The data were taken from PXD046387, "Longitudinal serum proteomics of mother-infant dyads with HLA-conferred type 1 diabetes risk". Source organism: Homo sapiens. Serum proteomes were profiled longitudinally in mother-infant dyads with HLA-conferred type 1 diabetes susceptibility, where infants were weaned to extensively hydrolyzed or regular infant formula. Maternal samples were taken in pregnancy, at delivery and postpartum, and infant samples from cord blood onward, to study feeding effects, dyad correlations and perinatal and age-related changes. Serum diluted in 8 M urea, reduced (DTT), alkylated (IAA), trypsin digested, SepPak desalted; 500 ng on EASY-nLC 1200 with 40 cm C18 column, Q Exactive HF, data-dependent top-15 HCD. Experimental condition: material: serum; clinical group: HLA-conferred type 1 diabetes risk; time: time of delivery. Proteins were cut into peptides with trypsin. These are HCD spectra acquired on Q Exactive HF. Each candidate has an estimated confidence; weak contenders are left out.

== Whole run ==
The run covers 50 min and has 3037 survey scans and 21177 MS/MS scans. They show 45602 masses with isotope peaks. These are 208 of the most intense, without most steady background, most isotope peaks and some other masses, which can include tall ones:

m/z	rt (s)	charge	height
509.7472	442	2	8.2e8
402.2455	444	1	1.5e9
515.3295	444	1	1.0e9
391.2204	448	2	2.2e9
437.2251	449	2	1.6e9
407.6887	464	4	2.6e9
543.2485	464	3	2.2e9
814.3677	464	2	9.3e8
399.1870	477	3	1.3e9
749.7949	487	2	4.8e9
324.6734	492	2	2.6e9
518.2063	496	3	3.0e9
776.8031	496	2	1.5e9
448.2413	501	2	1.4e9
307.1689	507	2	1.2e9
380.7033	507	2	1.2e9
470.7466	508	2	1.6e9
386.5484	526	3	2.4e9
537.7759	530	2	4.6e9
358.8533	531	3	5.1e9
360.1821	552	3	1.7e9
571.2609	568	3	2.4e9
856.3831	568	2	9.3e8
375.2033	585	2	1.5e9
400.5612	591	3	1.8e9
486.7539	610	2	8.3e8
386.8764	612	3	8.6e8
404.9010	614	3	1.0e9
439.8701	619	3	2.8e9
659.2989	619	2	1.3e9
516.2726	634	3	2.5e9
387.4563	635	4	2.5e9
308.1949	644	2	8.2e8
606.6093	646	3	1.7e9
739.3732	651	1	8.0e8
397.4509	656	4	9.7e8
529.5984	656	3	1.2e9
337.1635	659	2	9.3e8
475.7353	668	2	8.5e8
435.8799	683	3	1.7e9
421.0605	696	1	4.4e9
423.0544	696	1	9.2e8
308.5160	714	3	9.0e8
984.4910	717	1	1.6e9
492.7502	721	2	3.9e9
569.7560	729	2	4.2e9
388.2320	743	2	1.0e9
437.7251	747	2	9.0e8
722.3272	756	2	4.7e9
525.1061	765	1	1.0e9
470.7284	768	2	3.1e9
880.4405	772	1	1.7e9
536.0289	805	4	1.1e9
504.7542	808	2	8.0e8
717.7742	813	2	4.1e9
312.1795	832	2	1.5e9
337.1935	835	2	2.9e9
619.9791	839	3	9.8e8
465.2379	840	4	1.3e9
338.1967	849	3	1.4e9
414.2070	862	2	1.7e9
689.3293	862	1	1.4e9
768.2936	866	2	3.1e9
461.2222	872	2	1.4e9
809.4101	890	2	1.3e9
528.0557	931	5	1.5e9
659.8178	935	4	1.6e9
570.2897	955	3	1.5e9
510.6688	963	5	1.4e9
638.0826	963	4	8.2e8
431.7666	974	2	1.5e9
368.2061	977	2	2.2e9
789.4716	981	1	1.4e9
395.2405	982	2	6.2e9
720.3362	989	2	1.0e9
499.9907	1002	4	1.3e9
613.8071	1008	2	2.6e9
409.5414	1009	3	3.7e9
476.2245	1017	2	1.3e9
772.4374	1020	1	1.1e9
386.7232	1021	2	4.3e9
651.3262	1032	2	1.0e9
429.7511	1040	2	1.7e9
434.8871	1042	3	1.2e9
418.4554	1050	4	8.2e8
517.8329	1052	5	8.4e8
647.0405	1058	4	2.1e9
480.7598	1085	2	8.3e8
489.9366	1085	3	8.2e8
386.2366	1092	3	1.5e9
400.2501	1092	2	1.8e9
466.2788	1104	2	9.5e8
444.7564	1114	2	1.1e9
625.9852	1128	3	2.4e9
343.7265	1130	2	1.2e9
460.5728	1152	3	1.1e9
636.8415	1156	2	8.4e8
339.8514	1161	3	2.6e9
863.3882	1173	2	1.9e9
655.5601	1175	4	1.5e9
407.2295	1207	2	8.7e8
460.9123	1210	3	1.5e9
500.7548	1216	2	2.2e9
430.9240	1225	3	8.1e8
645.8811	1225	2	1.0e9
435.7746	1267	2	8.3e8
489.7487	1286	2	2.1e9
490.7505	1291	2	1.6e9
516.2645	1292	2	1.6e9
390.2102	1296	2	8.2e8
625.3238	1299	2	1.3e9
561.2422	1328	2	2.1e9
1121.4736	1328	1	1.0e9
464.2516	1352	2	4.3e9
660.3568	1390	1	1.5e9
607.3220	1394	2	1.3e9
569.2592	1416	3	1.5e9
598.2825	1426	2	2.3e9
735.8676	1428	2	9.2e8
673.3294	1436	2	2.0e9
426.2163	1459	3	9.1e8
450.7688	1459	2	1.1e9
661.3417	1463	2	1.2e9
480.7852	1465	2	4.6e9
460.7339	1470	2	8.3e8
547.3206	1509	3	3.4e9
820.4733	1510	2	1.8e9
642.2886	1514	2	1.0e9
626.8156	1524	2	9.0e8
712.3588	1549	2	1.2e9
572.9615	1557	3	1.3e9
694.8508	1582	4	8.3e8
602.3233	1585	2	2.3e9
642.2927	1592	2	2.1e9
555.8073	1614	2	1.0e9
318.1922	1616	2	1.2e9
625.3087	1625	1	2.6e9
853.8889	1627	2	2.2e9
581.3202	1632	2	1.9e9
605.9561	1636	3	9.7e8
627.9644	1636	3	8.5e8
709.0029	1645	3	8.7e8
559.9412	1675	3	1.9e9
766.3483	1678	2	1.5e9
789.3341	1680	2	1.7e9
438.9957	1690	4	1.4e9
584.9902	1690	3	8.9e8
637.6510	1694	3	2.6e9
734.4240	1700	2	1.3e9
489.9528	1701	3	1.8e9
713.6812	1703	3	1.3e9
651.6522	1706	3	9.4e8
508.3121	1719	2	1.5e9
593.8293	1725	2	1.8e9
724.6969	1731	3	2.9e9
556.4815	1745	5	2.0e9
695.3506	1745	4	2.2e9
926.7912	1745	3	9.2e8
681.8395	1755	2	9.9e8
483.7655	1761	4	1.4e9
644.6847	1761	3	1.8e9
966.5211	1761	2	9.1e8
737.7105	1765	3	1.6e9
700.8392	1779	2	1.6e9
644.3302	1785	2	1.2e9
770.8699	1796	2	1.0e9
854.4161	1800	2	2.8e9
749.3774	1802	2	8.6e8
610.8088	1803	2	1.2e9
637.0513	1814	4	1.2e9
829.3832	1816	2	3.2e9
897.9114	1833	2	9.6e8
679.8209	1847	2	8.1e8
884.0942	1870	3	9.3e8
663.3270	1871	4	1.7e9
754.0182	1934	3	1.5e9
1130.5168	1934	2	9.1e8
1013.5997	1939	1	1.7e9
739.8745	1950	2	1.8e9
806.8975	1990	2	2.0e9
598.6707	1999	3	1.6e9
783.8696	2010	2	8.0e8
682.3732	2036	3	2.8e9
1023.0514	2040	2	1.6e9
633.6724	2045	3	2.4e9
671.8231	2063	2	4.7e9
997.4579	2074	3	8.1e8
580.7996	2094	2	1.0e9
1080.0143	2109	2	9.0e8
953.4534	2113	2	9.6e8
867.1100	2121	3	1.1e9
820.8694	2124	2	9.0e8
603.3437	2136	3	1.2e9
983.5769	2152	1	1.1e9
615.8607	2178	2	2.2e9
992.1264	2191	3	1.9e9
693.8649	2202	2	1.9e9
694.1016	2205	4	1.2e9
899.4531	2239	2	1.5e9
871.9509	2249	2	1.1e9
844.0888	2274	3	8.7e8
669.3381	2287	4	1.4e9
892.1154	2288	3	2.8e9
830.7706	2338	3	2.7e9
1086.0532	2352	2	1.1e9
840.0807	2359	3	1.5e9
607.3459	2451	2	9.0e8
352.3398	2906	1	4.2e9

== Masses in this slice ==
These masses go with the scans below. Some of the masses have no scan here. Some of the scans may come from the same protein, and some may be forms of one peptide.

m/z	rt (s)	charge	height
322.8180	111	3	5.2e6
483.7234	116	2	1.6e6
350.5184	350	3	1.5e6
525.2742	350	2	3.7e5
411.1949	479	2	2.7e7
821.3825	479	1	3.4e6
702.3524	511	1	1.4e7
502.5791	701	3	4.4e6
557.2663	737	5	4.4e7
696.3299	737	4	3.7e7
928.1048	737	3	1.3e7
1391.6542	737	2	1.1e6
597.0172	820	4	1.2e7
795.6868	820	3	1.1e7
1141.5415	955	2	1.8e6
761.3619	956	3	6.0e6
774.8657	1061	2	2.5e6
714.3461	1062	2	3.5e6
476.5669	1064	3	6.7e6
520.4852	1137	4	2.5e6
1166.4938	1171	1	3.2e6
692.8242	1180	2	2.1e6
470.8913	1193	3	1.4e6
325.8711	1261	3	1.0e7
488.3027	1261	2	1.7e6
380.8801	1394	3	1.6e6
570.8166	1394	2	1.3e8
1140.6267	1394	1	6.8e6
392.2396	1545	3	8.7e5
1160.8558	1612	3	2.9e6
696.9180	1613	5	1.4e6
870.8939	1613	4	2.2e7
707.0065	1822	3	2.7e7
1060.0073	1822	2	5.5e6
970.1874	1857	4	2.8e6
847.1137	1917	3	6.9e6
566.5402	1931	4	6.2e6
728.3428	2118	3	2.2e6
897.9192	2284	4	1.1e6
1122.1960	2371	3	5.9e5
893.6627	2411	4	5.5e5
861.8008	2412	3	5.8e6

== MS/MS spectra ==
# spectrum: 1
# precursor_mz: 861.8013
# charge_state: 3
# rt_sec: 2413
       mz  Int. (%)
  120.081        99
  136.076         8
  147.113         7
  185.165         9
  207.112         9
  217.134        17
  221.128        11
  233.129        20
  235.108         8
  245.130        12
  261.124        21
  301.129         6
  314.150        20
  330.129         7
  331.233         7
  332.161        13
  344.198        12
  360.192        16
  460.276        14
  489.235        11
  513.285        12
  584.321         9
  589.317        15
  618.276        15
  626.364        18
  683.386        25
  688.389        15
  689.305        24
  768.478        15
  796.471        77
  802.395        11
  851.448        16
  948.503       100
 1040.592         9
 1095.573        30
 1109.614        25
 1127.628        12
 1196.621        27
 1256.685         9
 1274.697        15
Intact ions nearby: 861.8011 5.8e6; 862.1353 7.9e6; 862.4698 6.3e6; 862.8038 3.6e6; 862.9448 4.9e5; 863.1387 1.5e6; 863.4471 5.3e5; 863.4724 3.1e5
Shortlist: {"LVYHLGLPFSFLTFPYVEEAIK": 0.99}
Fragment assignments: 147.113 y1, 331.233 y3, 460.276 y4, 589.317 y5, 688.389 y6, 851.448 y7, 948.503 y8, 1095.573 y9, 1196.621 y10, 513.285 b4, 626.364 b5, 683.386 b6, 796.471 b7, 1040.592 b9, 1127.628 b10, 1274.697 b11, 1109.614 b10-H2O, 1256.685 b11-H2O, 185.165 a2, 768.478 a7, 207.112 FS-CO internal, 217.134 PF-CO internal, 233.129 PY-CO internal, 235.108 FS internal, 245.130 PF internal, 261.124 PY internal, 301.129 YH internal, 314.150 PFS-H2O internal, 330.129 EEA internal, 332.161 PFS internal, 360.192 PYV internal, 489.235 PYVE internal, 618.276 PYVEE internal, 120.081 immonium F, 136.076 immonium Y

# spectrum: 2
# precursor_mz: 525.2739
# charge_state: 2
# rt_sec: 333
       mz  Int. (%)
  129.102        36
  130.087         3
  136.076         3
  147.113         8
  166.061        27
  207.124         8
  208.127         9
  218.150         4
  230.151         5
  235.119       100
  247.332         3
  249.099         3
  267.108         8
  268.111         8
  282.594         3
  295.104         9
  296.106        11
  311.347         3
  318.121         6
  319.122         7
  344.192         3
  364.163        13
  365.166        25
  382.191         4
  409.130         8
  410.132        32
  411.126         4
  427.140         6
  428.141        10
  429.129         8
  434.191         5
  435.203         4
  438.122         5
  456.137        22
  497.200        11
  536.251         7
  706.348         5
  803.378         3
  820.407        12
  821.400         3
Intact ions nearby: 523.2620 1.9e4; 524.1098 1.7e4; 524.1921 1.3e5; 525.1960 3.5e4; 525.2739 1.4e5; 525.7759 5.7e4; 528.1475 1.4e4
Shortlist: {"TKNGITC(cam)QK": 0.90}
Fragment assignments: 147.113 y1, 435.203 y3, 536.251 y4, 706.348 y6, 820.407 y7, 230.151 b2, 344.192 b3, 129.102 y1-H2O, 130.087 y1-NH3, 803.378 y7-NH3

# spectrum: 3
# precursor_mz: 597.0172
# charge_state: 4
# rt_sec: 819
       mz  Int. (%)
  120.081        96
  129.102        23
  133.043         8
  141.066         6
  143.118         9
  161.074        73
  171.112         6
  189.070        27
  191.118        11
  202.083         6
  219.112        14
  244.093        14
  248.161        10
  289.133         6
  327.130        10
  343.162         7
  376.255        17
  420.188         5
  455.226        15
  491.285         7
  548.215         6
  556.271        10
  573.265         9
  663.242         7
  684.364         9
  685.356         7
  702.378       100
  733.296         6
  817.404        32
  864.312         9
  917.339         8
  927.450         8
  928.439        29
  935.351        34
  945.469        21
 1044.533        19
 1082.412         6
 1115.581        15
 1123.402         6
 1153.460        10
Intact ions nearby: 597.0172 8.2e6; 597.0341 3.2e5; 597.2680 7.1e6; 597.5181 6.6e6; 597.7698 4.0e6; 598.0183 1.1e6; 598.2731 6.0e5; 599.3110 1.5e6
Shortlist: {"GMDSC(cam)KGDSGGAFAVQDPNDKTK": 0.90}
Fragment assignments: 248.161 y2, 376.255 y3, 491.285 y4, 702.378 y6, 817.404 y7, 945.469 y8, 1044.533 y9, 1115.581 y10, 189.070 b2, 1123.402 b12, 129.102 y1-H2O, 684.364 y6-H2O, 685.356 y6-NH3, 927.450 y8-H2O, 928.439 y8-NH3, 161.074 a2, 143.118 AV-CO internal, 171.112 AV internal, 191.118 AF-CO internal, 202.083 SGG internal, 219.112 AF internal, 244.093 QD internal, 289.133 C(cam)K internal, 327.130 DPN internal, 343.162 VQD internal, 455.226 PNDK internal, 556.271 PNDKT internal, 120.081 immonium F, 133.043 immonium C(cam)

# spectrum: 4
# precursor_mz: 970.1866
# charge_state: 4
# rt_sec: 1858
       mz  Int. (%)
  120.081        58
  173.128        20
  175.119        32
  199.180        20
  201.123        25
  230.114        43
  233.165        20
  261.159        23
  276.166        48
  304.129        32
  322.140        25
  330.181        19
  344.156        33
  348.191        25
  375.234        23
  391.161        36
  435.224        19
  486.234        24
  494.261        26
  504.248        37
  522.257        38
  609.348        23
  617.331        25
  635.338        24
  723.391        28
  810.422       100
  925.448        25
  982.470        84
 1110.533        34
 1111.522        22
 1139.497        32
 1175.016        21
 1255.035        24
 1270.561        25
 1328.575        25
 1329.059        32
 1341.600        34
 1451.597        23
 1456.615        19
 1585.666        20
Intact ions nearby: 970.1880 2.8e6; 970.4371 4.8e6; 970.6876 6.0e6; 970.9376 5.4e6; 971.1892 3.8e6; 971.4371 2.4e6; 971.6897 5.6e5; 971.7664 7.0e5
Shortlist: {"LSSSFIITQNMFC(cam)AGYDTKQEDAC(cam)QGDSGGPHVTR": 0.99}
Fragment assignments: 175.119 y1, 276.166 y2, 375.234 y3, 609.348 y5, 723.391 y7, 810.422 y8, 925.448 y9, 982.470 y10, 1110.533 y11, 1270.561 y12, 1341.600 y13, 1456.615 y14, 1585.666 y15, 1139.497 y21++, 1175.016 y22++, 1255.035 y23++, 1328.575 y24++, 201.123 b2, 522.257 b5, 635.338 b6, 504.248 b5-H2O, 617.331 b6-H2O, 173.128 a2, 494.261 a5, 230.114 TQ internal, 233.165 FI-CO internal, 261.159 FI internal, 304.129 SSF-H2O internal, 322.140 SSF internal, 330.181 SFI-H2O internal, 344.156 TQN internal, 348.191 SFI internal, 435.224 SSFI internal, 120.081 immonium F

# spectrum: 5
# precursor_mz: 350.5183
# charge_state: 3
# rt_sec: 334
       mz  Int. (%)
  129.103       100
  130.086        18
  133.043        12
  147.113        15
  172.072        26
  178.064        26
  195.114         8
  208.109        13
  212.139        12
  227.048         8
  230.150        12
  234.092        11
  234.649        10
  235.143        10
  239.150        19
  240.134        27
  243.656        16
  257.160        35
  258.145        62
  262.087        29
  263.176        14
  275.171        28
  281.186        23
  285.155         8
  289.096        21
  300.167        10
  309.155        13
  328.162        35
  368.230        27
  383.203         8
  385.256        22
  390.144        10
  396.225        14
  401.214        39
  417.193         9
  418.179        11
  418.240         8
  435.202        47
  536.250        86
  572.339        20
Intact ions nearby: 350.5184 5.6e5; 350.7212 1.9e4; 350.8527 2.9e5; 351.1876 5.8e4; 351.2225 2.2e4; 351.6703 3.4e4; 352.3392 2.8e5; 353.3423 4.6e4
Same neutral mass as scan 2, in a different charge state and at about the same time. The peaks in common include that scan's b2, y1, y3 and y4.
Shortlist: {"TKNGITC(cam)QK": 0.99}
Fragment assignments: 147.113 y1, 275.171 y2, 435.202 y3, 536.250 y4, 230.150 b2, 401.214 b4, 129.103 y1-H2O, 130.086 y1-NH3, 257.160 y2-H2O, 258.145 y2-NH3, 417.193 y3-H2O, 418.179 y3-NH3, 212.139 b2-H2O, 383.203 b4-H2O, 285.155 NGI internal, 300.167 KNG internal, 390.144 TC(cam)Q internal, 133.043 immonium C(cam)

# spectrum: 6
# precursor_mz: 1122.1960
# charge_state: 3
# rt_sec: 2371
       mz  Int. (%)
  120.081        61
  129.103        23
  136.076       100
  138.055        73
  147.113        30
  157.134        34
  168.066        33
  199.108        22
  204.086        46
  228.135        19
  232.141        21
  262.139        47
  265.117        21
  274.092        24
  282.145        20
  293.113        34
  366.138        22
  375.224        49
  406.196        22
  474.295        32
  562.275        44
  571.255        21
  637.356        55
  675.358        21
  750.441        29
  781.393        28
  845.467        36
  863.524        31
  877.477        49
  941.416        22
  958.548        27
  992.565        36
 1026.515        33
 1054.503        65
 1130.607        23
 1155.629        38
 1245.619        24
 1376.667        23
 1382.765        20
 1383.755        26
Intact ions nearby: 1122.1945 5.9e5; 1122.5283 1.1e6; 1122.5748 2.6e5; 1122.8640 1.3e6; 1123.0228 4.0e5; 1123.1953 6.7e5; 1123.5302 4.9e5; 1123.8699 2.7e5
Shortlist: {"M(ox)GPT(-h2o)VSPIC(cam)LPGTSSDYNLMDGDLGLISGWGR": 0.25, "M(ox)GPTVS(-h2o)PIC(cam)LPGTSSDYNLMDGDLGLISGWGR": 0.10}
Fragment assignments (first sequence): 232.141 y2, 562.275 y5, 675.358 y6, 845.467 y8, 958.548 y9, 1130.607 y11, 1245.619 y12, 1376.667 y13, 571.255 b6, 781.393 b8, 941.416 b9, 1054.503 b10, 1026.515 a10, 136.076 immonium Y

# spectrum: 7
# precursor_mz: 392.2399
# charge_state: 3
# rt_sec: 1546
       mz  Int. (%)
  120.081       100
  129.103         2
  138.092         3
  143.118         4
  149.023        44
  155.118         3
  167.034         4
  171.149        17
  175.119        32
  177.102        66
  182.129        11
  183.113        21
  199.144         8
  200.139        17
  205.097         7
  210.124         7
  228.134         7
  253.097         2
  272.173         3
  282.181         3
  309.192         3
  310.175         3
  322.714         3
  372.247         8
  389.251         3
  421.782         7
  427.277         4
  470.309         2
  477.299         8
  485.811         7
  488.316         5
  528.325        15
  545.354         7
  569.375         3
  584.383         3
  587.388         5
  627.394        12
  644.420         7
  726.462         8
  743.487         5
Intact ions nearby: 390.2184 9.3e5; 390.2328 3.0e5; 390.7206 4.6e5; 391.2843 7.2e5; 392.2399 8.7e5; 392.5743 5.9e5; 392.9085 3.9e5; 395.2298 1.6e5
Shortlist: {"GFQVVVTLRR": 0.99}
Fragment assignments: 175.119 y1, 545.354 y4, 644.420 y5, 322.714 y5++, 743.487 y6, 372.247 y6++, 421.782 y7++, 485.811 y8++, 205.097 b2, 427.277 y3-NH3, 528.325 y4-NH3, 627.394 y5-NH3, 726.462 y6-NH3, 477.299 y8-NH3++, 177.102 a2, 171.149 VV-CO internal, 199.144 VV internal, 200.139 QV-CO internal, 228.134 QV internal, 470.309 VTLR internal, 120.081 immonium F

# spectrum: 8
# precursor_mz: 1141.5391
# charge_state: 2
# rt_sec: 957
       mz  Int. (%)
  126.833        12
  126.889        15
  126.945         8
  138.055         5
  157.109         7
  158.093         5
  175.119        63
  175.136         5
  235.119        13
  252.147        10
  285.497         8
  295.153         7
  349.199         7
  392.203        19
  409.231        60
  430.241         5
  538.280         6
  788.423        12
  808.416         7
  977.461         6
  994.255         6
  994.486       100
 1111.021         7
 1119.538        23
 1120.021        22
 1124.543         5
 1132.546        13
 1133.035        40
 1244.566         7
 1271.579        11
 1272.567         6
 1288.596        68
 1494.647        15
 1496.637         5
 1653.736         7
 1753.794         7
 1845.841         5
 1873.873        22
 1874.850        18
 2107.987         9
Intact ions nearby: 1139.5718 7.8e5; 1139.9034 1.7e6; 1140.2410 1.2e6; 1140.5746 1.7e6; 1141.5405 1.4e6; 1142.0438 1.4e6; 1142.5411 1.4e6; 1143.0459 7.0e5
Shortlist: {"RATTVTGTPC(cam)QDWAAQEPHR": 0.90}
Fragment assignments: 175.119 y1, 409.231 y3, 538.280 y4, 808.416 y7, 994.486 y8, 1494.647 y12, 1753.794 y15, 977.461 y17++, 430.241 b4, 788.423 b8, 1288.596 b12, 1873.873 b17, 2107.987 b19, 157.109 y1-H2O, 158.093 y1-NH3, 295.153 y2-NH3, 392.203 y3-NH3, 1271.579 b12-NH3, 1132.546 precursor-H2O++, 1133.035 precursor-NH3++, 235.119 PH internal

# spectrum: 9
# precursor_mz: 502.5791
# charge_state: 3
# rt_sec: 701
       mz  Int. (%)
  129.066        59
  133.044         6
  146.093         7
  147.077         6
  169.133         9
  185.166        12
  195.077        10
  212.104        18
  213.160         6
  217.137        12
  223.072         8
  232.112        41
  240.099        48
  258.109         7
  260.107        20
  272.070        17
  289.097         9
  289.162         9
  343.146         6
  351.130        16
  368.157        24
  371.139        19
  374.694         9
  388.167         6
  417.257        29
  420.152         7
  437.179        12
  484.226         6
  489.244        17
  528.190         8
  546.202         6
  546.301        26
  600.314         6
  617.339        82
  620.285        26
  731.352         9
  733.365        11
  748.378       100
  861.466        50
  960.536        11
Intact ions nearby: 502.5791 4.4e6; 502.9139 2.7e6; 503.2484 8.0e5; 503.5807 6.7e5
Shortlist: {"EQQC(cam)VIMAENRK": 0.99}
Fragment assignments: 417.257 y3, 546.301 y4, 617.339 y5, 748.378 y6, 374.694 y6++, 861.466 y7, 960.536 y8, 258.109 b2, 546.202 b4, 600.314 y5-NH3, 731.352 y6-NH3, 240.099 b2-H2O, 368.157 b3-H2O, 528.190 b4-H2O, 185.166 VI-CO internal, 213.160 VI internal, 232.112 C(cam)V-CO internal, 260.107 C(cam)V internal, 289.097 QC(cam) internal, 388.167 QC(cam)V internal, 133.044 immonium C(cam)

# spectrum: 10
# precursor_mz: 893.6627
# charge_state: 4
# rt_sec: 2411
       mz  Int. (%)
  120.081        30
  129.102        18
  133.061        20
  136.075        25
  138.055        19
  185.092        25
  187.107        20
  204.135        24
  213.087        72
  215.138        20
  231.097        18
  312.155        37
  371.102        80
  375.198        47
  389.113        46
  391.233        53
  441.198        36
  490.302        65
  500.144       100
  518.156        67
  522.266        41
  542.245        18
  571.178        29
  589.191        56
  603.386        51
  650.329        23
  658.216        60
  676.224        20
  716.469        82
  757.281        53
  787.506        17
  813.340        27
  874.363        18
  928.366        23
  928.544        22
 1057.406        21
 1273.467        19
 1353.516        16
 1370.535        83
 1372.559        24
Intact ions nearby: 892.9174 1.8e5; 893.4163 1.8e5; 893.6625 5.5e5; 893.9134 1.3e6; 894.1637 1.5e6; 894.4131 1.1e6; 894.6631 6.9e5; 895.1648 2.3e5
Shortlist: {"C(pyrocam)SGTEASVVAPPPVVLLPDVETPSEEDC(cam)MFGNGK": 0.35}
Fragment assignments: 204.135 y2, 375.198 y4, 522.266 y5, 813.340 y7, 928.366 y8, 1057.406 y9, 1370.535 y12, 389.113 b4, 518.156 b5, 589.191 b6, 676.224 b7, 874.363 b9, 129.102 y1-H2O, 187.107 y2-NH3, 1353.516 y12-NH3, 371.102 b4-H2O, 500.144 b5-H2O, 571.178 b6-H2O, 658.216 b7-H2O, 757.281 b8-H2O, 185.092 PS internal, 213.087 PD internal, 231.097 TE internal, 312.155 PDV internal, 391.233 PPPV internal, 441.198 PDVE internal, 490.302 PPPVV internal, 542.245 PDVET internal, 603.386 PPPVVL internal, 120.081 immonium F

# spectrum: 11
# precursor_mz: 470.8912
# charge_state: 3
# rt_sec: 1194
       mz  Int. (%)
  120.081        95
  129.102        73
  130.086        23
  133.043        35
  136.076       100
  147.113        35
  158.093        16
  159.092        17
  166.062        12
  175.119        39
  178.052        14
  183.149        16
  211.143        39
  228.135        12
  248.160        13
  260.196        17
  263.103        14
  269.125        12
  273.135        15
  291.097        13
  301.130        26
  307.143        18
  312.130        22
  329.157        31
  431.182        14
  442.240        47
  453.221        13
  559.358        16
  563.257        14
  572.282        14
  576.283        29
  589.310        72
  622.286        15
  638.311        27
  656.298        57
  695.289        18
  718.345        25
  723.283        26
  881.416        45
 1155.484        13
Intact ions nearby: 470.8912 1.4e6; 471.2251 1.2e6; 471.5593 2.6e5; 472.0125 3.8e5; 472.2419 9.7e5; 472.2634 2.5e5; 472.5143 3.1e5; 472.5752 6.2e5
Shortlist: {"VC(cam)NRYEFLN(-nh3)GR": 0.75}
Fragment assignments: 175.119 y1, 329.157 y3, 442.240 y4, 589.310 y5, 718.345 y6, 881.416 y7, 576.283 y9++, 656.298 y10++, 158.093 y1-NH3, 312.130 y3-NH3, 572.282 y5-NH3, 431.182 C(cam)NR internal, 563.257 NRYE internal, 120.081 immonium F, 133.043 immonium C(cam), 136.076 immonium Y

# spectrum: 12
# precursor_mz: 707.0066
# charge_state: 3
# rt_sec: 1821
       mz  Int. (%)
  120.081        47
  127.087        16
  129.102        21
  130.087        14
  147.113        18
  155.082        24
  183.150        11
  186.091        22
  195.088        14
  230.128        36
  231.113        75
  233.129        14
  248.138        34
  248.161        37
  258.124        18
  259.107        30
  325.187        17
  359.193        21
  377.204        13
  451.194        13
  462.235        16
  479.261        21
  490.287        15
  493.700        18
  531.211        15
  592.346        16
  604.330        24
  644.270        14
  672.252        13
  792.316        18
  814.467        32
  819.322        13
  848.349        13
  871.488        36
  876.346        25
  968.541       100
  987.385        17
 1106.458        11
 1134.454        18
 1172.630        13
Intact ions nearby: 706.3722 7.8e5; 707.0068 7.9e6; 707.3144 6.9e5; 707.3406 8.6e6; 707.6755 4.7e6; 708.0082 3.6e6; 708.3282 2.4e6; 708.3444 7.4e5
Shortlist: {"QFGPYC(cam)GHGFPGPLNIETK": 0.99}
Fragment assignments: 147.113 y1, 248.161 y2, 377.204 y3, 490.287 y4, 604.330 y5, 814.467 y7, 871.488 y8, 968.541 y9, 1172.630 y11, 129.102 y1-H2O, 130.087 y1-NH3, 359.193 y3-H2O, 258.124 b2-H2O, 259.107 b2-NH3, 792.316 b7-H2O, 987.385 b9-NH3, 493.700 b9-H2O++, 1134.454 b10-NH3, 644.270 b12-H2O++, 248.138 a2, 127.087 GP-CO internal, 155.082 GP internal, 195.088 GH internal, 325.187 PLN internal, 479.261 PGPLN internal, 592.346 PGPLNI internal, 672.252 PYC(cam)GHG internal, 120.081 immonium F

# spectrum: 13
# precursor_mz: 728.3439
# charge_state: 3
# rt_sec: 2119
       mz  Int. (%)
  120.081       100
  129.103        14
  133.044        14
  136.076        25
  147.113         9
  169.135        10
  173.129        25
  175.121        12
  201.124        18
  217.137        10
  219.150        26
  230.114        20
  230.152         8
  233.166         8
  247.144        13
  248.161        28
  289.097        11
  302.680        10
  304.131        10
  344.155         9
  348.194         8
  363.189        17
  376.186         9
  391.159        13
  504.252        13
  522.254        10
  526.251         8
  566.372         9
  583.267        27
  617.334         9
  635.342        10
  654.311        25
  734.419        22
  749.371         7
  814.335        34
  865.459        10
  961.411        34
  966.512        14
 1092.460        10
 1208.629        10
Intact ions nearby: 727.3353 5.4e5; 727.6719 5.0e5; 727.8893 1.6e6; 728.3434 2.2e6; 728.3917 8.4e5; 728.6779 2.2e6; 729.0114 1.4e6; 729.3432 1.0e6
Compared with scan 4, the neutral mass is about 1694.71 Da lighter. Shared peaks include scan 4's b2, b5 and b6.
Shortlist: {"LSSSFIITQNMFC(cam)AGYDTK": 0.99}
Fragment assignments: 147.113 y1, 248.161 y2, 363.189 y3, 526.251 y4, 654.311 y6, 814.335 y7, 961.411 y8, 1092.460 y9, 201.124 b2, 522.254 b5, 635.342 b6, 129.103 y1-H2O, 230.152 y2-H2O, 504.252 b5-H2O, 617.334 b6-H2O, 173.129 a2, 230.114 TQ internal, 289.097 C(cam)AG internal, 344.155 TQN internal, 348.194 SFI internal, 120.081 immonium F, 133.044 immonium C(cam), 136.076 immonium Y

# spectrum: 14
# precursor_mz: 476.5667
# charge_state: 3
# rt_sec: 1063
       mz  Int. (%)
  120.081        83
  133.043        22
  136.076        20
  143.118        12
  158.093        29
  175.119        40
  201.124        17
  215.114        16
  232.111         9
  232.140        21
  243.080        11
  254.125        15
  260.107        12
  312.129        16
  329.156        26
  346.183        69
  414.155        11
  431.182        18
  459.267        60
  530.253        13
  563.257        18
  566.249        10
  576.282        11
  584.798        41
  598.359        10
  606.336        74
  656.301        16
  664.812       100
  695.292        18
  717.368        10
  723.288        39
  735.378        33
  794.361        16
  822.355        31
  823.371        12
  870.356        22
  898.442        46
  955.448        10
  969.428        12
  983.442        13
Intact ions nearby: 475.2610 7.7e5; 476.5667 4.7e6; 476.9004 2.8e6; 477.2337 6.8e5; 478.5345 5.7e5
Shortlist: {"VC(cam)NRYEFLNGR": 0.99}
Fragment assignments: 175.119 y1, 232.140 y2, 346.183 y3, 459.267 y4, 606.336 y5, 735.378 y6, 898.442 y7, 584.798 y9++, 664.812 y10++, 260.107 b2, 530.253 b4, 822.355 b6, 969.428 b7, 158.093 y1-NH3, 215.114 y2-NH3, 329.156 y3-NH3, 717.368 y6-H2O, 576.282 y9-NH3++, 656.301 y10-NH3++, 232.111 a2, 794.361 a6, 431.182 C(cam)NR internal, 563.257 NRYE internal, 120.081 immonium F, 133.043 immonium C(cam), 136.076 immonium Y

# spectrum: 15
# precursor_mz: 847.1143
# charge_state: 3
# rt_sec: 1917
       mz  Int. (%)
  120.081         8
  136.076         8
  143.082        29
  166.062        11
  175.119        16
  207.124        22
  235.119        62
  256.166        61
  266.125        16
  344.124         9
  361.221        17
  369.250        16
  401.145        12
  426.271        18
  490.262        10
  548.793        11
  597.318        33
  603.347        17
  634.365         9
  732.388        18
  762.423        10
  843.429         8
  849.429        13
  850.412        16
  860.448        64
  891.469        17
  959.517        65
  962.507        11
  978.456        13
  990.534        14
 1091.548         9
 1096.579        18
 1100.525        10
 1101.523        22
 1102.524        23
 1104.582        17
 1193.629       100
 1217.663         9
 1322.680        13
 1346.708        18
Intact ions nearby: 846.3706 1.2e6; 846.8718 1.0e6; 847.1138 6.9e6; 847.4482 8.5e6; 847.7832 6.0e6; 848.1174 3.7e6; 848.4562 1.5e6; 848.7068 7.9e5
Shortlist: {"(carb)-VILGAHQEVNLEPHVQEIEVSR": 0.90}
Fragment assignments: 175.119 y1, 361.221 y3, 490.262 y4, 603.347 y5, 732.388 y6, 860.448 y7, 959.517 y8, 1096.579 y9, 548.793 y9++, 1193.629 y10, 597.318 y10++, 1322.680 y11, 143.082 b1, 256.166 b2, 369.250 b3, 426.271 b4, 634.365 b6, 762.423 b7, 891.469 b8, 990.534 b9, 1104.582 b10, 1217.663 b11, 1346.708 b12, 843.429 y7-NH3, 207.124 PH-CO internal, 235.119 PH internal, 266.125 HQ internal

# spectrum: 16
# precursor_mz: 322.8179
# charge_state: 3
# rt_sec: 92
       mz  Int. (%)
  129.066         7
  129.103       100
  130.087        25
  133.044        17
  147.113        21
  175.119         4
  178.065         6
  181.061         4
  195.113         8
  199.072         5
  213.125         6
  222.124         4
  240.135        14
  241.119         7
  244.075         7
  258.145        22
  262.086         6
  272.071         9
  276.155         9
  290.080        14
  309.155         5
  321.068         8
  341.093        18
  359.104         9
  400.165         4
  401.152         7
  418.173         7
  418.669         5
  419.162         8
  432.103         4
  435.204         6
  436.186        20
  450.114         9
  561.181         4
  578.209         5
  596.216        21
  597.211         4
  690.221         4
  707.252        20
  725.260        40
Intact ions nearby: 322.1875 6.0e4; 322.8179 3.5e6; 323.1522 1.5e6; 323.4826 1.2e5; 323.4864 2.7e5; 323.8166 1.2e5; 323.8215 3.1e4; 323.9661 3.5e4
Shortlist: {"LKEC(cam)C(cam)EK": 0.90}
Fragment assignments: 147.113 y1, 276.155 y2, 436.186 y3, 596.216 y4, 725.260 y5, 129.103 y1-H2O, 130.087 y1-NH3, 258.145 y2-H2O, 418.173 y3-H2O, 419.162 y3-NH3, 578.209 y4-H2O, 707.252 y5-H2O, 418.669 y6-NH3++, 262.086 EC(cam)-CO internal, 272.071 EC(cam)-H2O internal, 290.080 EC(cam) internal, 321.068 C(cam)C(cam) internal, 432.103 EC(cam)C(cam)-H2O internal, 450.114 EC(cam)C(cam) internal, 133.044 immonium C(cam)

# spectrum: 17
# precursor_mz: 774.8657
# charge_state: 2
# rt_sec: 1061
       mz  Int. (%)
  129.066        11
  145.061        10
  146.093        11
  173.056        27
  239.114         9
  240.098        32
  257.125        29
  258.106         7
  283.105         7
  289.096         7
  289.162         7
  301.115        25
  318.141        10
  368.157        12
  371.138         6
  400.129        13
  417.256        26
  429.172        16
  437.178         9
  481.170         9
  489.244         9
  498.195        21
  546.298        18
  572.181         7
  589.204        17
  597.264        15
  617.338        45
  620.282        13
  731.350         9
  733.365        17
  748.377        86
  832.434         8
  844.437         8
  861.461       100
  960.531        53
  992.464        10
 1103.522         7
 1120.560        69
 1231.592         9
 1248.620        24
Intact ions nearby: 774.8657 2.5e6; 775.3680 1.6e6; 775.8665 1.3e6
Relative to scan 9, this peptide measures about 43.00 Da heavier. The peaks in common include that scan's y3, y4, y5, y6, y7 and y8. Moved by the same mass: that scan's b2 to 301.115, b4 to 589.204.
Shortlist: {"(carb)-EQQC(cam)VIMAENRK": 0.90}
Fragment assignments: 417.256 y3, 546.298 y4, 617.338 y5, 748.377 y6, 861.461 y7, 960.531 y8, 1120.560 y9, 1248.620 y10, 173.056 b1, 301.115 b2, 429.172 b3, 589.204 b4, 731.350 y6-NH3, 844.437 y7-NH3, 1231.592 y10-NH3, 283.105 b2-H2O, 572.181 b4-NH3, 145.061 a1, 257.125 QQ internal, 289.096 QC(cam) internal

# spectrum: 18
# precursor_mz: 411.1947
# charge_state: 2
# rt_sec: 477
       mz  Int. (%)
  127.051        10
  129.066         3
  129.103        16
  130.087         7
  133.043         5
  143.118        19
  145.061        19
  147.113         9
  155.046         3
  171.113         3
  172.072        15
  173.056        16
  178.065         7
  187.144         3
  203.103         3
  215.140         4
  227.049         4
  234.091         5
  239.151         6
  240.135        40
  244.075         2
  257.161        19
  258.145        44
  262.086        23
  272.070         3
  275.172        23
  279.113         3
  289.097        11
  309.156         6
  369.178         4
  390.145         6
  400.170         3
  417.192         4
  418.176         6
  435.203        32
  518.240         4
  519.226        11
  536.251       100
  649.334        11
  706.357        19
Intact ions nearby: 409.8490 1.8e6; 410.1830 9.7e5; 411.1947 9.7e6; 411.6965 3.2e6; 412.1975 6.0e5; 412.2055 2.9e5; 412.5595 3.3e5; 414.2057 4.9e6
Compared with scan 5, the neutral mass is about 228.16 Da lighter. Shared peaks include that scan's y1, y2, y3 and y4. Shifted by that mass: scan 5's b4 to 173.056 (b2 here).
Shortlist: {"N(deam)GITC(cam)QK": 0.99}
Fragment assignments: 147.113 y1, 275.172 y2, 435.203 y3, 536.251 y4, 649.334 y5, 706.357 y6, 173.056 b2, 129.103 y1-H2O, 130.087 y1-NH3, 257.161 y2-H2O, 417.192 y3-H2O, 418.176 y3-NH3, 518.240 y4-H2O, 519.226 y4-NH3, 155.046 b2-H2O, 369.178 b4-H2O, 145.061 a2, 258.145 a3, 143.118 GI-CO internal, 171.113 GI internal, 187.144 IT-CO internal, 215.140 IT internal, 234.091 TC(cam)-CO internal, 244.075 TC(cam)-H2O internal, 262.086 TC(cam) internal, 289.097 C(cam)Q internal, 390.145 TC(cam)Q internal, 133.043 immonium C(cam)

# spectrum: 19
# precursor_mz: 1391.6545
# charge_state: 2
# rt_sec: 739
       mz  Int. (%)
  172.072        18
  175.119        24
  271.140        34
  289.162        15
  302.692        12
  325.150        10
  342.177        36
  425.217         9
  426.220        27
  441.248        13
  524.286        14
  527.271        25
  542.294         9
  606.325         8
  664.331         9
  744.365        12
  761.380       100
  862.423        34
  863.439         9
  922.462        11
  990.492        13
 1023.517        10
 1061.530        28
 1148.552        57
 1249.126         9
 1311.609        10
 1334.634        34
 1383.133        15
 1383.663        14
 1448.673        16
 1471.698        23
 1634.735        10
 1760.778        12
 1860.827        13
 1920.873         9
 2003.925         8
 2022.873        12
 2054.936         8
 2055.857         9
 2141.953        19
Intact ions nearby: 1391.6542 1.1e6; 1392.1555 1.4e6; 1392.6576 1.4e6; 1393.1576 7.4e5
Shortlist: {"GNVAVTVSGHTC(cam)QHWSAQTPHTHNR": 0.99}
Fragment assignments: 175.119 y1, 289.162 y2, 426.220 y3, 527.271 y4, 664.331 y5, 761.380 y6, 862.423 y7, 990.492 y8, 1061.530 y9, 1148.552 y10, 1334.634 y11, 1471.698 y12, 1860.827 y15, 2054.936 y17, 2141.953 y18, 172.072 b2, 271.140 b3, 342.177 b4, 441.248 b5, 542.294 b6, 922.462 b10, 1023.517 b11, 1311.609 b13, 1448.673 b14, 1634.735 b15, 1920.873 b18, 744.365 y6-NH3, 325.150 b4-NH3, 524.286 b6-H2O, 2003.925 b19-H2O, 1383.133 precursor-NH3++

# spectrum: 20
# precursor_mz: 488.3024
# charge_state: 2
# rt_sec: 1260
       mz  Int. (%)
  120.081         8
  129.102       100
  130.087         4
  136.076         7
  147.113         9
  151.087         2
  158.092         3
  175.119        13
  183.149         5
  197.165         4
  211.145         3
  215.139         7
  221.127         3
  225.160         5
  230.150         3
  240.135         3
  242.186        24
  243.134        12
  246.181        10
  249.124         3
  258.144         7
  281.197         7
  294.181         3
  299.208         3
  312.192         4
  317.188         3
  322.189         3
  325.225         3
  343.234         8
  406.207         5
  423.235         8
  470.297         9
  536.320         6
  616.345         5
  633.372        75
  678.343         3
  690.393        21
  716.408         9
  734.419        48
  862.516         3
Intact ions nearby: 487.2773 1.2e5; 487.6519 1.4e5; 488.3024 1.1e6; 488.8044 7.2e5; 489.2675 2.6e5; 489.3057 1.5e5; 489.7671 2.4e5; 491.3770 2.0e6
Shortlist: {"LKTPITFR": 0.99}
Fragment assignments: 175.119 y1, 322.189 y2, 423.235 y3, 536.320 y4, 633.372 y5, 317.188 y5++, 734.419 y6, 862.516 y7, 242.186 b2, 343.234 b3, 158.092 y1-NH3, 406.207 y3-NH3, 616.345 y5-NH3, 716.408 y6-H2O, 225.160 b2-NH3, 325.225 b3-H2O, 183.149 PI-CO internal, 211.145 PI internal, 215.139 IT internal, 221.127 TF-CO internal, 230.150 KT internal, 249.124 TF internal, 294.181 TPI-H2O internal, 312.192 TPI internal, 120.081 immonium F

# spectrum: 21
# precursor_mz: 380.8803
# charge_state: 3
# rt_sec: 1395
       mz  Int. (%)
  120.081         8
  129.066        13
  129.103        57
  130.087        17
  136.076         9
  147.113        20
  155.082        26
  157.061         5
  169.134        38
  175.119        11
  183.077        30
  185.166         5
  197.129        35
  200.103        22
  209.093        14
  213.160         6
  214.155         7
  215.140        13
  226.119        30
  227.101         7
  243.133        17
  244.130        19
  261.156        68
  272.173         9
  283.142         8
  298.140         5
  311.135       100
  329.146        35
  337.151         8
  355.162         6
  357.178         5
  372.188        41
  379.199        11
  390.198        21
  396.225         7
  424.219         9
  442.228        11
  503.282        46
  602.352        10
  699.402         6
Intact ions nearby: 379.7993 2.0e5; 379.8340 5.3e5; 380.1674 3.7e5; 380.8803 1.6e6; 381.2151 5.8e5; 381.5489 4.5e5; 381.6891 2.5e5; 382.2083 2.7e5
Shortlist: {"EAQLPVIENK": 0.99}
Fragment assignments: 147.113 y1, 261.156 y2, 390.198 y3, 503.282 y4, 602.352 y5, 699.402 y6, 329.146 b3, 442.228 b4, 129.103 y1-H2O, 130.087 y1-NH3, 244.130 y2-NH3, 372.188 y3-H2O, 183.077 b2-H2O, 311.135 b3-H2O, 424.219 b4-H2O, 169.134 PV-CO internal, 185.166 VI-CO internal, 197.129 PV internal, 200.103 AQ internal, 213.160 VI internal, 215.140 IE-CO internal, 243.133 IE internal, 357.178 IEN internal

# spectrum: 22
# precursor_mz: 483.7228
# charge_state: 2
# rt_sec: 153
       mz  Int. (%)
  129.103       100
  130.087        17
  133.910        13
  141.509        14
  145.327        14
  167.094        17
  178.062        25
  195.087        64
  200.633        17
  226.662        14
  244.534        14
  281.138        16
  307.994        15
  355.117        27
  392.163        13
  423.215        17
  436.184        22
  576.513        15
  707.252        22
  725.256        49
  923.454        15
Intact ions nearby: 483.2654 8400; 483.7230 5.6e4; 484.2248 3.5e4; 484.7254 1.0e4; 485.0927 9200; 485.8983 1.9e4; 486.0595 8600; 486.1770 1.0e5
Shortlist: {"KIC(cam)EC(cam)EK": 0.85}
Fragment assignments: 436.184 y3, 725.256 y5, 129.103 y1-H2O, 130.087 y1-NH3, 707.252 y5-H2O

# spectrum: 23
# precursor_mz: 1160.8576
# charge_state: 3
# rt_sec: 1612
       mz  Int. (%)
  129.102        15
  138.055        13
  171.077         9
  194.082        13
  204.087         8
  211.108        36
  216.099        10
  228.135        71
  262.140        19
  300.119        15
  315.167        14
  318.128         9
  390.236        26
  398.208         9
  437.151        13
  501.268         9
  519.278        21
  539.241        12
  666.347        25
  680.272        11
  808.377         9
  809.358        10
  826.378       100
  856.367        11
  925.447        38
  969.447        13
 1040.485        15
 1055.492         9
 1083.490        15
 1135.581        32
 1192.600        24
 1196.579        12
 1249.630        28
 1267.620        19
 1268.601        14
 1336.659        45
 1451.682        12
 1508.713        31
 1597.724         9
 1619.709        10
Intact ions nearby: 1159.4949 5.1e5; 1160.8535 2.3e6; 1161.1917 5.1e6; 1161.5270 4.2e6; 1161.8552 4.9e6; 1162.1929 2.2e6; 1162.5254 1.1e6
Shortlist: {"VQSTELC(cam)AGHLAGGTDSC(cam)QGDSGGPLVC(cam)FEKDK": 0.99}
Fragment assignments: 262.140 y2, 390.236 y3, 519.278 y4, 666.347 y5, 826.378 y6, 925.447 y7, 1135.581 y9, 1192.600 y10, 1249.630 y11, 1336.659 y12, 1451.682 y13, 1508.713 y14, 228.135 b2, 315.167 b3, 1083.490 b10, 1196.579 b11, 1267.620 b12, 1597.724 b16, 129.102 y1-H2O, 501.268 y4-H2O, 808.377 y6-H2O, 809.358 y6-NH3, 211.108 b2-NH3, 398.208 b4-H2O, 1055.492 a10, 216.099 QS internal, 300.119 STE-H2O internal, 318.128 STE internal, 437.151 C(cam)FE internal

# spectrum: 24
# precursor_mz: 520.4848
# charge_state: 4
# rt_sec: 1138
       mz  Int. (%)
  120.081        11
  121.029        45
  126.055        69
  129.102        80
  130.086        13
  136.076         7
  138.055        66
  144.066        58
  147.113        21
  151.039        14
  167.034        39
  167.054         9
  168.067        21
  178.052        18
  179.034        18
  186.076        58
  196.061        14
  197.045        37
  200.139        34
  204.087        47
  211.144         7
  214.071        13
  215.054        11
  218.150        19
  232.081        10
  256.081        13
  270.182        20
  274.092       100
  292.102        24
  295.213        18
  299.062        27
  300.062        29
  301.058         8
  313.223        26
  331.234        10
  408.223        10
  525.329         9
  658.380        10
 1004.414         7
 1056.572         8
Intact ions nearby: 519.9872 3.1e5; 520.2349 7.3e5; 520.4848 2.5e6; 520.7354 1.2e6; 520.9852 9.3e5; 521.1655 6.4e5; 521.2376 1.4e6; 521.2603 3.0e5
Shortlist: {"KC(cam)GN(deam)C(cam)SLTTLKDEDFC(cam)K via the M+2 peak": 0.30, "KC(cam)GNC(cam)SLTTLKDEDFC(cam)K via the M+3 peak": 0.25, "FDSNC(cam)ITPGTEFM(ox)DNLAK via the M+3 peak": 0.15}
Fragment assignments (first sequence): 147.113 y1, 129.102 y1-H2O, 130.086 y1-NH3, 120.081 immonium F

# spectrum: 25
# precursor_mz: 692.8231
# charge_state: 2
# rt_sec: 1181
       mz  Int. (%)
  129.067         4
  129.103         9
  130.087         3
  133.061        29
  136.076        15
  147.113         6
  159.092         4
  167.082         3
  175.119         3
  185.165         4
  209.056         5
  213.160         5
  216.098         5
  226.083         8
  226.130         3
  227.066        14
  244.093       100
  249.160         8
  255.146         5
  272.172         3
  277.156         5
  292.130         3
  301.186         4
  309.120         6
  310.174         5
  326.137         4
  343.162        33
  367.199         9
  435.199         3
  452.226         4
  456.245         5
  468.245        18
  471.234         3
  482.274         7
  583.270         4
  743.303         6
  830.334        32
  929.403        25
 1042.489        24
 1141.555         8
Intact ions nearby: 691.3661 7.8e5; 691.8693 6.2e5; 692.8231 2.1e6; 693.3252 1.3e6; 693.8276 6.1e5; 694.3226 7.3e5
Shortlist: {"DQVLVSC(cam)DTGYK": 0.99}
Fragment assignments: 147.113 y1, 310.174 y2, 367.199 y3, 468.245 y4, 583.270 y5, 743.303 y6, 830.334 y7, 929.403 y8, 1042.489 y9, 1141.555 y10, 244.093 b2, 343.162 b3, 456.245 b4, 129.103 y1-H2O, 130.087 y1-NH3, 226.083 b2-H2O, 227.066 b2-NH3, 326.137 b3-NH3, 216.098 a2, 185.165 VL-CO internal, 213.160 VL internal, 136.076 immonium Y

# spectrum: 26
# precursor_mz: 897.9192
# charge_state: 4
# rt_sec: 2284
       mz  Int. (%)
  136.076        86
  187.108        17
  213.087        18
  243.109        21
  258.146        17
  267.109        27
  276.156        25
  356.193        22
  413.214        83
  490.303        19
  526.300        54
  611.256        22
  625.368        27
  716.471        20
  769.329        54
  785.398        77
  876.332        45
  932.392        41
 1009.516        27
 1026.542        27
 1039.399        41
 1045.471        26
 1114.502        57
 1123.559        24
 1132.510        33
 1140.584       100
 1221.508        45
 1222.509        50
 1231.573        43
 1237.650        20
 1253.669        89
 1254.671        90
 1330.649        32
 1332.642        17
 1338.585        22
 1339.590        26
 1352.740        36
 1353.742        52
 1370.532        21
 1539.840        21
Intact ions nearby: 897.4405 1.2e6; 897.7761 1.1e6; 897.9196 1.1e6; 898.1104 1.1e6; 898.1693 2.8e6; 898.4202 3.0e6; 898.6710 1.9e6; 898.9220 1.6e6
Shortlist: {"C(cam)SGTEASVVAPPPVVLLPDVETPSEEDC(cam)MFGNGK": 0.60}
Fragment assignments: 1370.532 y12, 187.108 y2-NH3, 1039.399 y9-H2O

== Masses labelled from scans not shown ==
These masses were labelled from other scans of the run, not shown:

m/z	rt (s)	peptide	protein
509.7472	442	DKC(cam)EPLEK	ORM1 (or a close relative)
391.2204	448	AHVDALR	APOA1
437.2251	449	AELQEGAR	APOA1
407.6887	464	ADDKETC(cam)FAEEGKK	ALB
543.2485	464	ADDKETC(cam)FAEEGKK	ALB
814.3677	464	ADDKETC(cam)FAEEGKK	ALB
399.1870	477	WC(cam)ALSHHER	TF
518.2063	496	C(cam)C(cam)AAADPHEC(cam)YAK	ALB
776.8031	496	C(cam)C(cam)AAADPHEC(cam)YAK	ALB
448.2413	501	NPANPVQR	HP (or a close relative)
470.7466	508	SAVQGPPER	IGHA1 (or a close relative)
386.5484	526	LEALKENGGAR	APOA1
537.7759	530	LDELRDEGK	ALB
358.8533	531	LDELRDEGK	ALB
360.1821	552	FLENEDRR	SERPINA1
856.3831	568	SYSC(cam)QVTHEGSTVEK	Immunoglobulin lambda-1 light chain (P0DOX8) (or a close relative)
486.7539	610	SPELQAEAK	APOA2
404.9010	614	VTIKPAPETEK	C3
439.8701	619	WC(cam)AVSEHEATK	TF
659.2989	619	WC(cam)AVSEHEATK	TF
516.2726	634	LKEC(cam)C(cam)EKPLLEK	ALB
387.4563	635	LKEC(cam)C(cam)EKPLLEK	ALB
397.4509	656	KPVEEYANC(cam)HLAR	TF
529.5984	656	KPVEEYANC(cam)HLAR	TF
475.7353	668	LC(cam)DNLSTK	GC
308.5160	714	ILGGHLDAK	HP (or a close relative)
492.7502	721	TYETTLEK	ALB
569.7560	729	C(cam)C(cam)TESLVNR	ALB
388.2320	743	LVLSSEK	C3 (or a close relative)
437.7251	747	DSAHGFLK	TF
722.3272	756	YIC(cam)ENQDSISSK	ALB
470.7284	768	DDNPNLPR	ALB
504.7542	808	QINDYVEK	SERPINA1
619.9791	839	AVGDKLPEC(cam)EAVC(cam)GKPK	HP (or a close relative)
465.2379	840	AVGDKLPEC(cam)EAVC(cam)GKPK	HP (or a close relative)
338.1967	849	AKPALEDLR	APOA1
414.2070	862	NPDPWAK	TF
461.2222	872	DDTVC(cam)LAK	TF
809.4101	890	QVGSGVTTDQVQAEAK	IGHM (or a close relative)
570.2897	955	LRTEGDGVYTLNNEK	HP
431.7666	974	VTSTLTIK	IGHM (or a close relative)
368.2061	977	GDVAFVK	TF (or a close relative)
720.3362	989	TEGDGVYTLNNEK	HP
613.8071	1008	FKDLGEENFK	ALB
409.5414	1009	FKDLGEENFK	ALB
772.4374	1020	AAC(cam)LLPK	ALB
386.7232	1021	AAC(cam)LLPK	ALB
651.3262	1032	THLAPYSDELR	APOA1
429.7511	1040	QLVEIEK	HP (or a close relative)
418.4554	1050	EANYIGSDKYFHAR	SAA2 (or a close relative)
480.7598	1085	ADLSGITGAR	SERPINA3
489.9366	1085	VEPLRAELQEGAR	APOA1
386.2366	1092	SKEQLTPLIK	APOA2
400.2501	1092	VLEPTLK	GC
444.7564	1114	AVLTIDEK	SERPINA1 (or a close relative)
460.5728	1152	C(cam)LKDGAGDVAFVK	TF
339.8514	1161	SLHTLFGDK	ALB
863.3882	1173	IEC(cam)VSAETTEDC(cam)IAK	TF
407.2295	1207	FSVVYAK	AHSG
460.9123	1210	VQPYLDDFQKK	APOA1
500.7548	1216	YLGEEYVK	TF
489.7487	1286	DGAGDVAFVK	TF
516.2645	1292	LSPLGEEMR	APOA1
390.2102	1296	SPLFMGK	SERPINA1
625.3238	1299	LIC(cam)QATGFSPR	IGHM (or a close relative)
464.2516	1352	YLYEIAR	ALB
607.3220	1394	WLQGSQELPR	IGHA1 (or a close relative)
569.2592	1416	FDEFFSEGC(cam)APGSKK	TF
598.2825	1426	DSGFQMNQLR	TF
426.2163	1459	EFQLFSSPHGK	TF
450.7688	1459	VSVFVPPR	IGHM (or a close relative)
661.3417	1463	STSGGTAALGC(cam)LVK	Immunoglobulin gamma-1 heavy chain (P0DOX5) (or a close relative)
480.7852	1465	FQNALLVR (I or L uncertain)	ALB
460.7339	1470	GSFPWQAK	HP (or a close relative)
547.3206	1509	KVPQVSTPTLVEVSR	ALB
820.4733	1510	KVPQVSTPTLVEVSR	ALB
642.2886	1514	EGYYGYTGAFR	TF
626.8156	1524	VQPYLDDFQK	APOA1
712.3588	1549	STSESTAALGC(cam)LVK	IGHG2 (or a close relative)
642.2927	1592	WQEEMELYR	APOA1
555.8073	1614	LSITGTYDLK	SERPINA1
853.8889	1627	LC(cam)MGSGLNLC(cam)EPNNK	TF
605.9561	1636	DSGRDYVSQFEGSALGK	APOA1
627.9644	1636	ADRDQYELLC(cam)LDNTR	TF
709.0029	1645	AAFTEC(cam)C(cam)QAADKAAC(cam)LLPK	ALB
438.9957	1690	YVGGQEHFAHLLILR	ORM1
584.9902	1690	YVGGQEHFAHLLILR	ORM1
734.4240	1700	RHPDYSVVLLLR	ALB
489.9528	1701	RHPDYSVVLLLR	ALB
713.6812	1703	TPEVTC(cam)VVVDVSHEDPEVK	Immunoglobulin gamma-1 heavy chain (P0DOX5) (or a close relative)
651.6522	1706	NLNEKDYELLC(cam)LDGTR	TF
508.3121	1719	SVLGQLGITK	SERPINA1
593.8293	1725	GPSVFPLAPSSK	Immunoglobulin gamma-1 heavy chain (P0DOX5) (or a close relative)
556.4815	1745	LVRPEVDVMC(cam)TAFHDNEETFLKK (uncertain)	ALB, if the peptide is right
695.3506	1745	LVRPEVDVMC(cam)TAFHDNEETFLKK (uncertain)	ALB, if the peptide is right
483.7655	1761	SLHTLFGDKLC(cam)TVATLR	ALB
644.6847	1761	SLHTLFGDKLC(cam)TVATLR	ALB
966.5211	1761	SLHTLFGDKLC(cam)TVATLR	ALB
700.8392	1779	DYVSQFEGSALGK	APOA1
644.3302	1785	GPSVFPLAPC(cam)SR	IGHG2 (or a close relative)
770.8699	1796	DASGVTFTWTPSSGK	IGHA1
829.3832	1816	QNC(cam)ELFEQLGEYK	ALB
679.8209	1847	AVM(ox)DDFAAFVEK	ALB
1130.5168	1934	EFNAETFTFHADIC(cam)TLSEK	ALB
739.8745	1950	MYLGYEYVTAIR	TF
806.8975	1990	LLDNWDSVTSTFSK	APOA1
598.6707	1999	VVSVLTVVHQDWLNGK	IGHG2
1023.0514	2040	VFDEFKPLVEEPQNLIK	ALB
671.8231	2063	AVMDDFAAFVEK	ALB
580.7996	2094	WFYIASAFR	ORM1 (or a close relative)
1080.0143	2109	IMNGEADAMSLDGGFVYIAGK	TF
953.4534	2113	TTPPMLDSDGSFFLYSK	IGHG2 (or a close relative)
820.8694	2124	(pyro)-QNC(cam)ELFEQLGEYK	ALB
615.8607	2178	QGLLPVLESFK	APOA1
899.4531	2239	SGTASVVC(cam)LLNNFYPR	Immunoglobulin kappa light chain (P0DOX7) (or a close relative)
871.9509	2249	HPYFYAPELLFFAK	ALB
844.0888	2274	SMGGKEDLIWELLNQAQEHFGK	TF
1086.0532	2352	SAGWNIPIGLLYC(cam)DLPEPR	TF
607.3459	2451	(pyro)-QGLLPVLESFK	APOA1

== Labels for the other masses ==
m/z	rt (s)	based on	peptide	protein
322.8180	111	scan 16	LKEC(cam)C(cam)EK	ALB (or a close relative)
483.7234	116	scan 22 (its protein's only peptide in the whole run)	KIC(cam)EC(cam)EK	COL28A1 (rests on one peptide)
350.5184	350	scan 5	TKNGITC(cam)QK	PLG
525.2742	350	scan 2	TKNGITC(cam)QK	PLG
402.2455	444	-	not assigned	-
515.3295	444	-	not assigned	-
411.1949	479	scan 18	N(deam)GITC(cam)QK	PLG
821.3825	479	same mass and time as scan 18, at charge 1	N(deam)GITC(cam)QK	PLG
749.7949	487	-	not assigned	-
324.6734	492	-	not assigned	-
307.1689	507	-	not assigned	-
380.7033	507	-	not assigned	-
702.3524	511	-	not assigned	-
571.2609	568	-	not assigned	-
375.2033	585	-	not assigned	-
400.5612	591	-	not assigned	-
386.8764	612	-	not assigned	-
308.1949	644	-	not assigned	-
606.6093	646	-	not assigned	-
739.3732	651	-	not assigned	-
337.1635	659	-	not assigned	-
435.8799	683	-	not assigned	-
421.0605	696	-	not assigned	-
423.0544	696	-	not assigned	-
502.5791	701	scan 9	EQQC(cam)VIMAENRK	PLG (or a close relative)
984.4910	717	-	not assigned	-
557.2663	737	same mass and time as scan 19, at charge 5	GNVAVTVSGHTC(cam)QHWSAQTPHTHNR	PLG
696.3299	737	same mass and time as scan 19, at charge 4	GNVAVTVSGHTC(cam)QHWSAQTPHTHNR	PLG
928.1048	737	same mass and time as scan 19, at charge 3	GNVAVTVSGHTC(cam)QHWSAQTPHTHNR	PLG
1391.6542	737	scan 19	GNVAVTVSGHTC(cam)QHWSAQTPHTHNR	PLG
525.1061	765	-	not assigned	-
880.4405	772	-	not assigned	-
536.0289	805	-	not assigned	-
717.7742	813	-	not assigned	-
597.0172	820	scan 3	GMDSC(cam)KGDSGGAFAVQDPNDKTK	C1S
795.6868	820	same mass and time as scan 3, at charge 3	GMDSC(cam)KGDSGGAFAVQDPNDKTK	C1S
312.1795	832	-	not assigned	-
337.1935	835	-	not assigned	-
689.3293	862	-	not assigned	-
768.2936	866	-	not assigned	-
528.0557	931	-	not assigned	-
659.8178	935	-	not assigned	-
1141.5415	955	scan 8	RATTVTGTPC(cam)QDWAAQEPHR	PLG
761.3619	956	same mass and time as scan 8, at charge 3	RATTVTGTPC(cam)QDWAAQEPHR	PLG
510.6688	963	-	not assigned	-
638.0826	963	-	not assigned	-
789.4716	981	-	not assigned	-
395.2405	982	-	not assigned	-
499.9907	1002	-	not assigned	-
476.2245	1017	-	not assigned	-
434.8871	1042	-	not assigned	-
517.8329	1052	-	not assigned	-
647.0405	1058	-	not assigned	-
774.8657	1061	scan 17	(carb)-EQQC(cam)VIMAENRK	PLG (or a close relative)
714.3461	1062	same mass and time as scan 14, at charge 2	VC(cam)NRYEFLNGR	PLG
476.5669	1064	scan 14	VC(cam)NRYEFLNGR	PLG
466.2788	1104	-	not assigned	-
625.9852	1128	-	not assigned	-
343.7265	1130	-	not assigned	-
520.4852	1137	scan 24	KC(cam)GN(deam)C(cam)SLTTLKDEDFC(cam)K via the M+2 peak (only a guess)	SELENOP, if the peptide is right
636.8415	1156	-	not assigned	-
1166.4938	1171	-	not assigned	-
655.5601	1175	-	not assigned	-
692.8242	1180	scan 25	DQVLVSC(cam)DTGYK	MASP1
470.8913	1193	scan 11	VC(cam)NRYEFLN(-nh3)GR (uncertain)	PLG, if the peptide is right
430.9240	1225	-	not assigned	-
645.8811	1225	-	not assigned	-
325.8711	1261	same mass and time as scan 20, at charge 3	LKTPITFR	F10
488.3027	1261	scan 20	LKTPITFR	F10
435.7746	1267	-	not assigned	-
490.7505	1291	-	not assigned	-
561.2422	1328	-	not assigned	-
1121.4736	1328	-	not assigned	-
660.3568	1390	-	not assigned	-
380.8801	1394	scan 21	EAQLPVIENK	PLG
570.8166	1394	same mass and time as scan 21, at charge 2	EAQLPVIENK	PLG
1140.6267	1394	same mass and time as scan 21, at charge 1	EAQLPVIENK	PLG
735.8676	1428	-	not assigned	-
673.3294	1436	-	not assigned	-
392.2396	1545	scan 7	GFQVVVTLRR	C1S
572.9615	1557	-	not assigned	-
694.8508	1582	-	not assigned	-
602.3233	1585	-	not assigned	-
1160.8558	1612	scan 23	VQSTELC(cam)AGHLAGGTDSC(cam)QGDSGGPLVC(cam)FEKDK	PLG
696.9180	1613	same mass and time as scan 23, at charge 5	VQSTELC(cam)AGHLAGGTDSC(cam)QGDSGGPLVC(cam)FEKDK	PLG
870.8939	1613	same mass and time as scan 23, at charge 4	VQSTELC(cam)AGHLAGGTDSC(cam)QGDSGGPLVC(cam)FEKDK	PLG
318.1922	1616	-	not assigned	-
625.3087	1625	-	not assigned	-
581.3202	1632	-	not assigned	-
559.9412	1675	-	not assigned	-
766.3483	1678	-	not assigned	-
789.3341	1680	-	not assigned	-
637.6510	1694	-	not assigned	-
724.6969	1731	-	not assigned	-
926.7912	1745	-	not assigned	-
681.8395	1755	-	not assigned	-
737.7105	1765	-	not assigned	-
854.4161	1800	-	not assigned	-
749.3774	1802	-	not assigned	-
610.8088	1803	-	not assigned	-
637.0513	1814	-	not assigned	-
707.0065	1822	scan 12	QFGPYC(cam)GHGFPGPLNIETK	C1S
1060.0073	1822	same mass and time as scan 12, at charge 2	QFGPYC(cam)GHGFPGPLNIETK	C1S
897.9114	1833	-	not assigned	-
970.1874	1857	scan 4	LSSSFIITQNMFC(cam)AGYDTKQEDAC(cam)QGDSGGPHVTR	F10
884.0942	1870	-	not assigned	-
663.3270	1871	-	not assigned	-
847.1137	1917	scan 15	(carb)-VILGAHQEVNLEPHVQEIEVSR	PLG
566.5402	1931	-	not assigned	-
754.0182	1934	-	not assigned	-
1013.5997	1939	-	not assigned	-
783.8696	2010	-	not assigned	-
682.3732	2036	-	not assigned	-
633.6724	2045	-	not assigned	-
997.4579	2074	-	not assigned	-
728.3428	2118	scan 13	LSSSFIITQNMFC(cam)AGYDTK	F10
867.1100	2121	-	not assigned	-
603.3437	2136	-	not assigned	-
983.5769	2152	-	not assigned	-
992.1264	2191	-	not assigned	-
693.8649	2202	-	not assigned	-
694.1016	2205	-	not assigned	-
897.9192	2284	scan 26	C(cam)SGTEASVVAPPPVVLLPDVETPSEEDC(cam)MFGNGK (uncertain)	PLG, if the peptide is right
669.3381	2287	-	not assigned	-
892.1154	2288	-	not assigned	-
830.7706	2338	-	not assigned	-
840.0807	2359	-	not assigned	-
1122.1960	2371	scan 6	M(ox)GPT(-h2o)VSPIC(cam)LPGTSSDYNLMDGDLGLISGWGR (only a guess)	C1S, if the peptide is right
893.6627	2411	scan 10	C(pyrocam)SGTEASVVAPPPVVLLPDVETPSEEDC(cam)MFGNGK (only a guess)	PLG, if the peptide is right
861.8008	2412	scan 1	LVYHLGLPFSFLTFPYVEEAIK	SELENOP
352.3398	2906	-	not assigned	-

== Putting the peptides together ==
- Scans 2, 5, 8, 9, 14, 15, 17, 18, 19, 21 and 23: 9 peptides of Plasminogen (PLG, P00747). These scans cover residues 70-81, 118-126, 285-309, 493-512, 635-656 and 718-771 of its 810 residues. 1 of the peptides could also come from a close relative. Scans 10, 11 and 26 may belong here too.
- Scans 3, 7 and 12: 3 peptides of Complement C1s subcomponent (C1S, P09871). These scans cover residues 211-220, 246-264 and 624-646 of its 688 residues. Scan 6 may belong here too.
- Scans 4, 13 and 20: 3 peptides of Coagulation factor X (F10, P00742). These scans cover residues 328-335 and 392-426 of its 488 residues.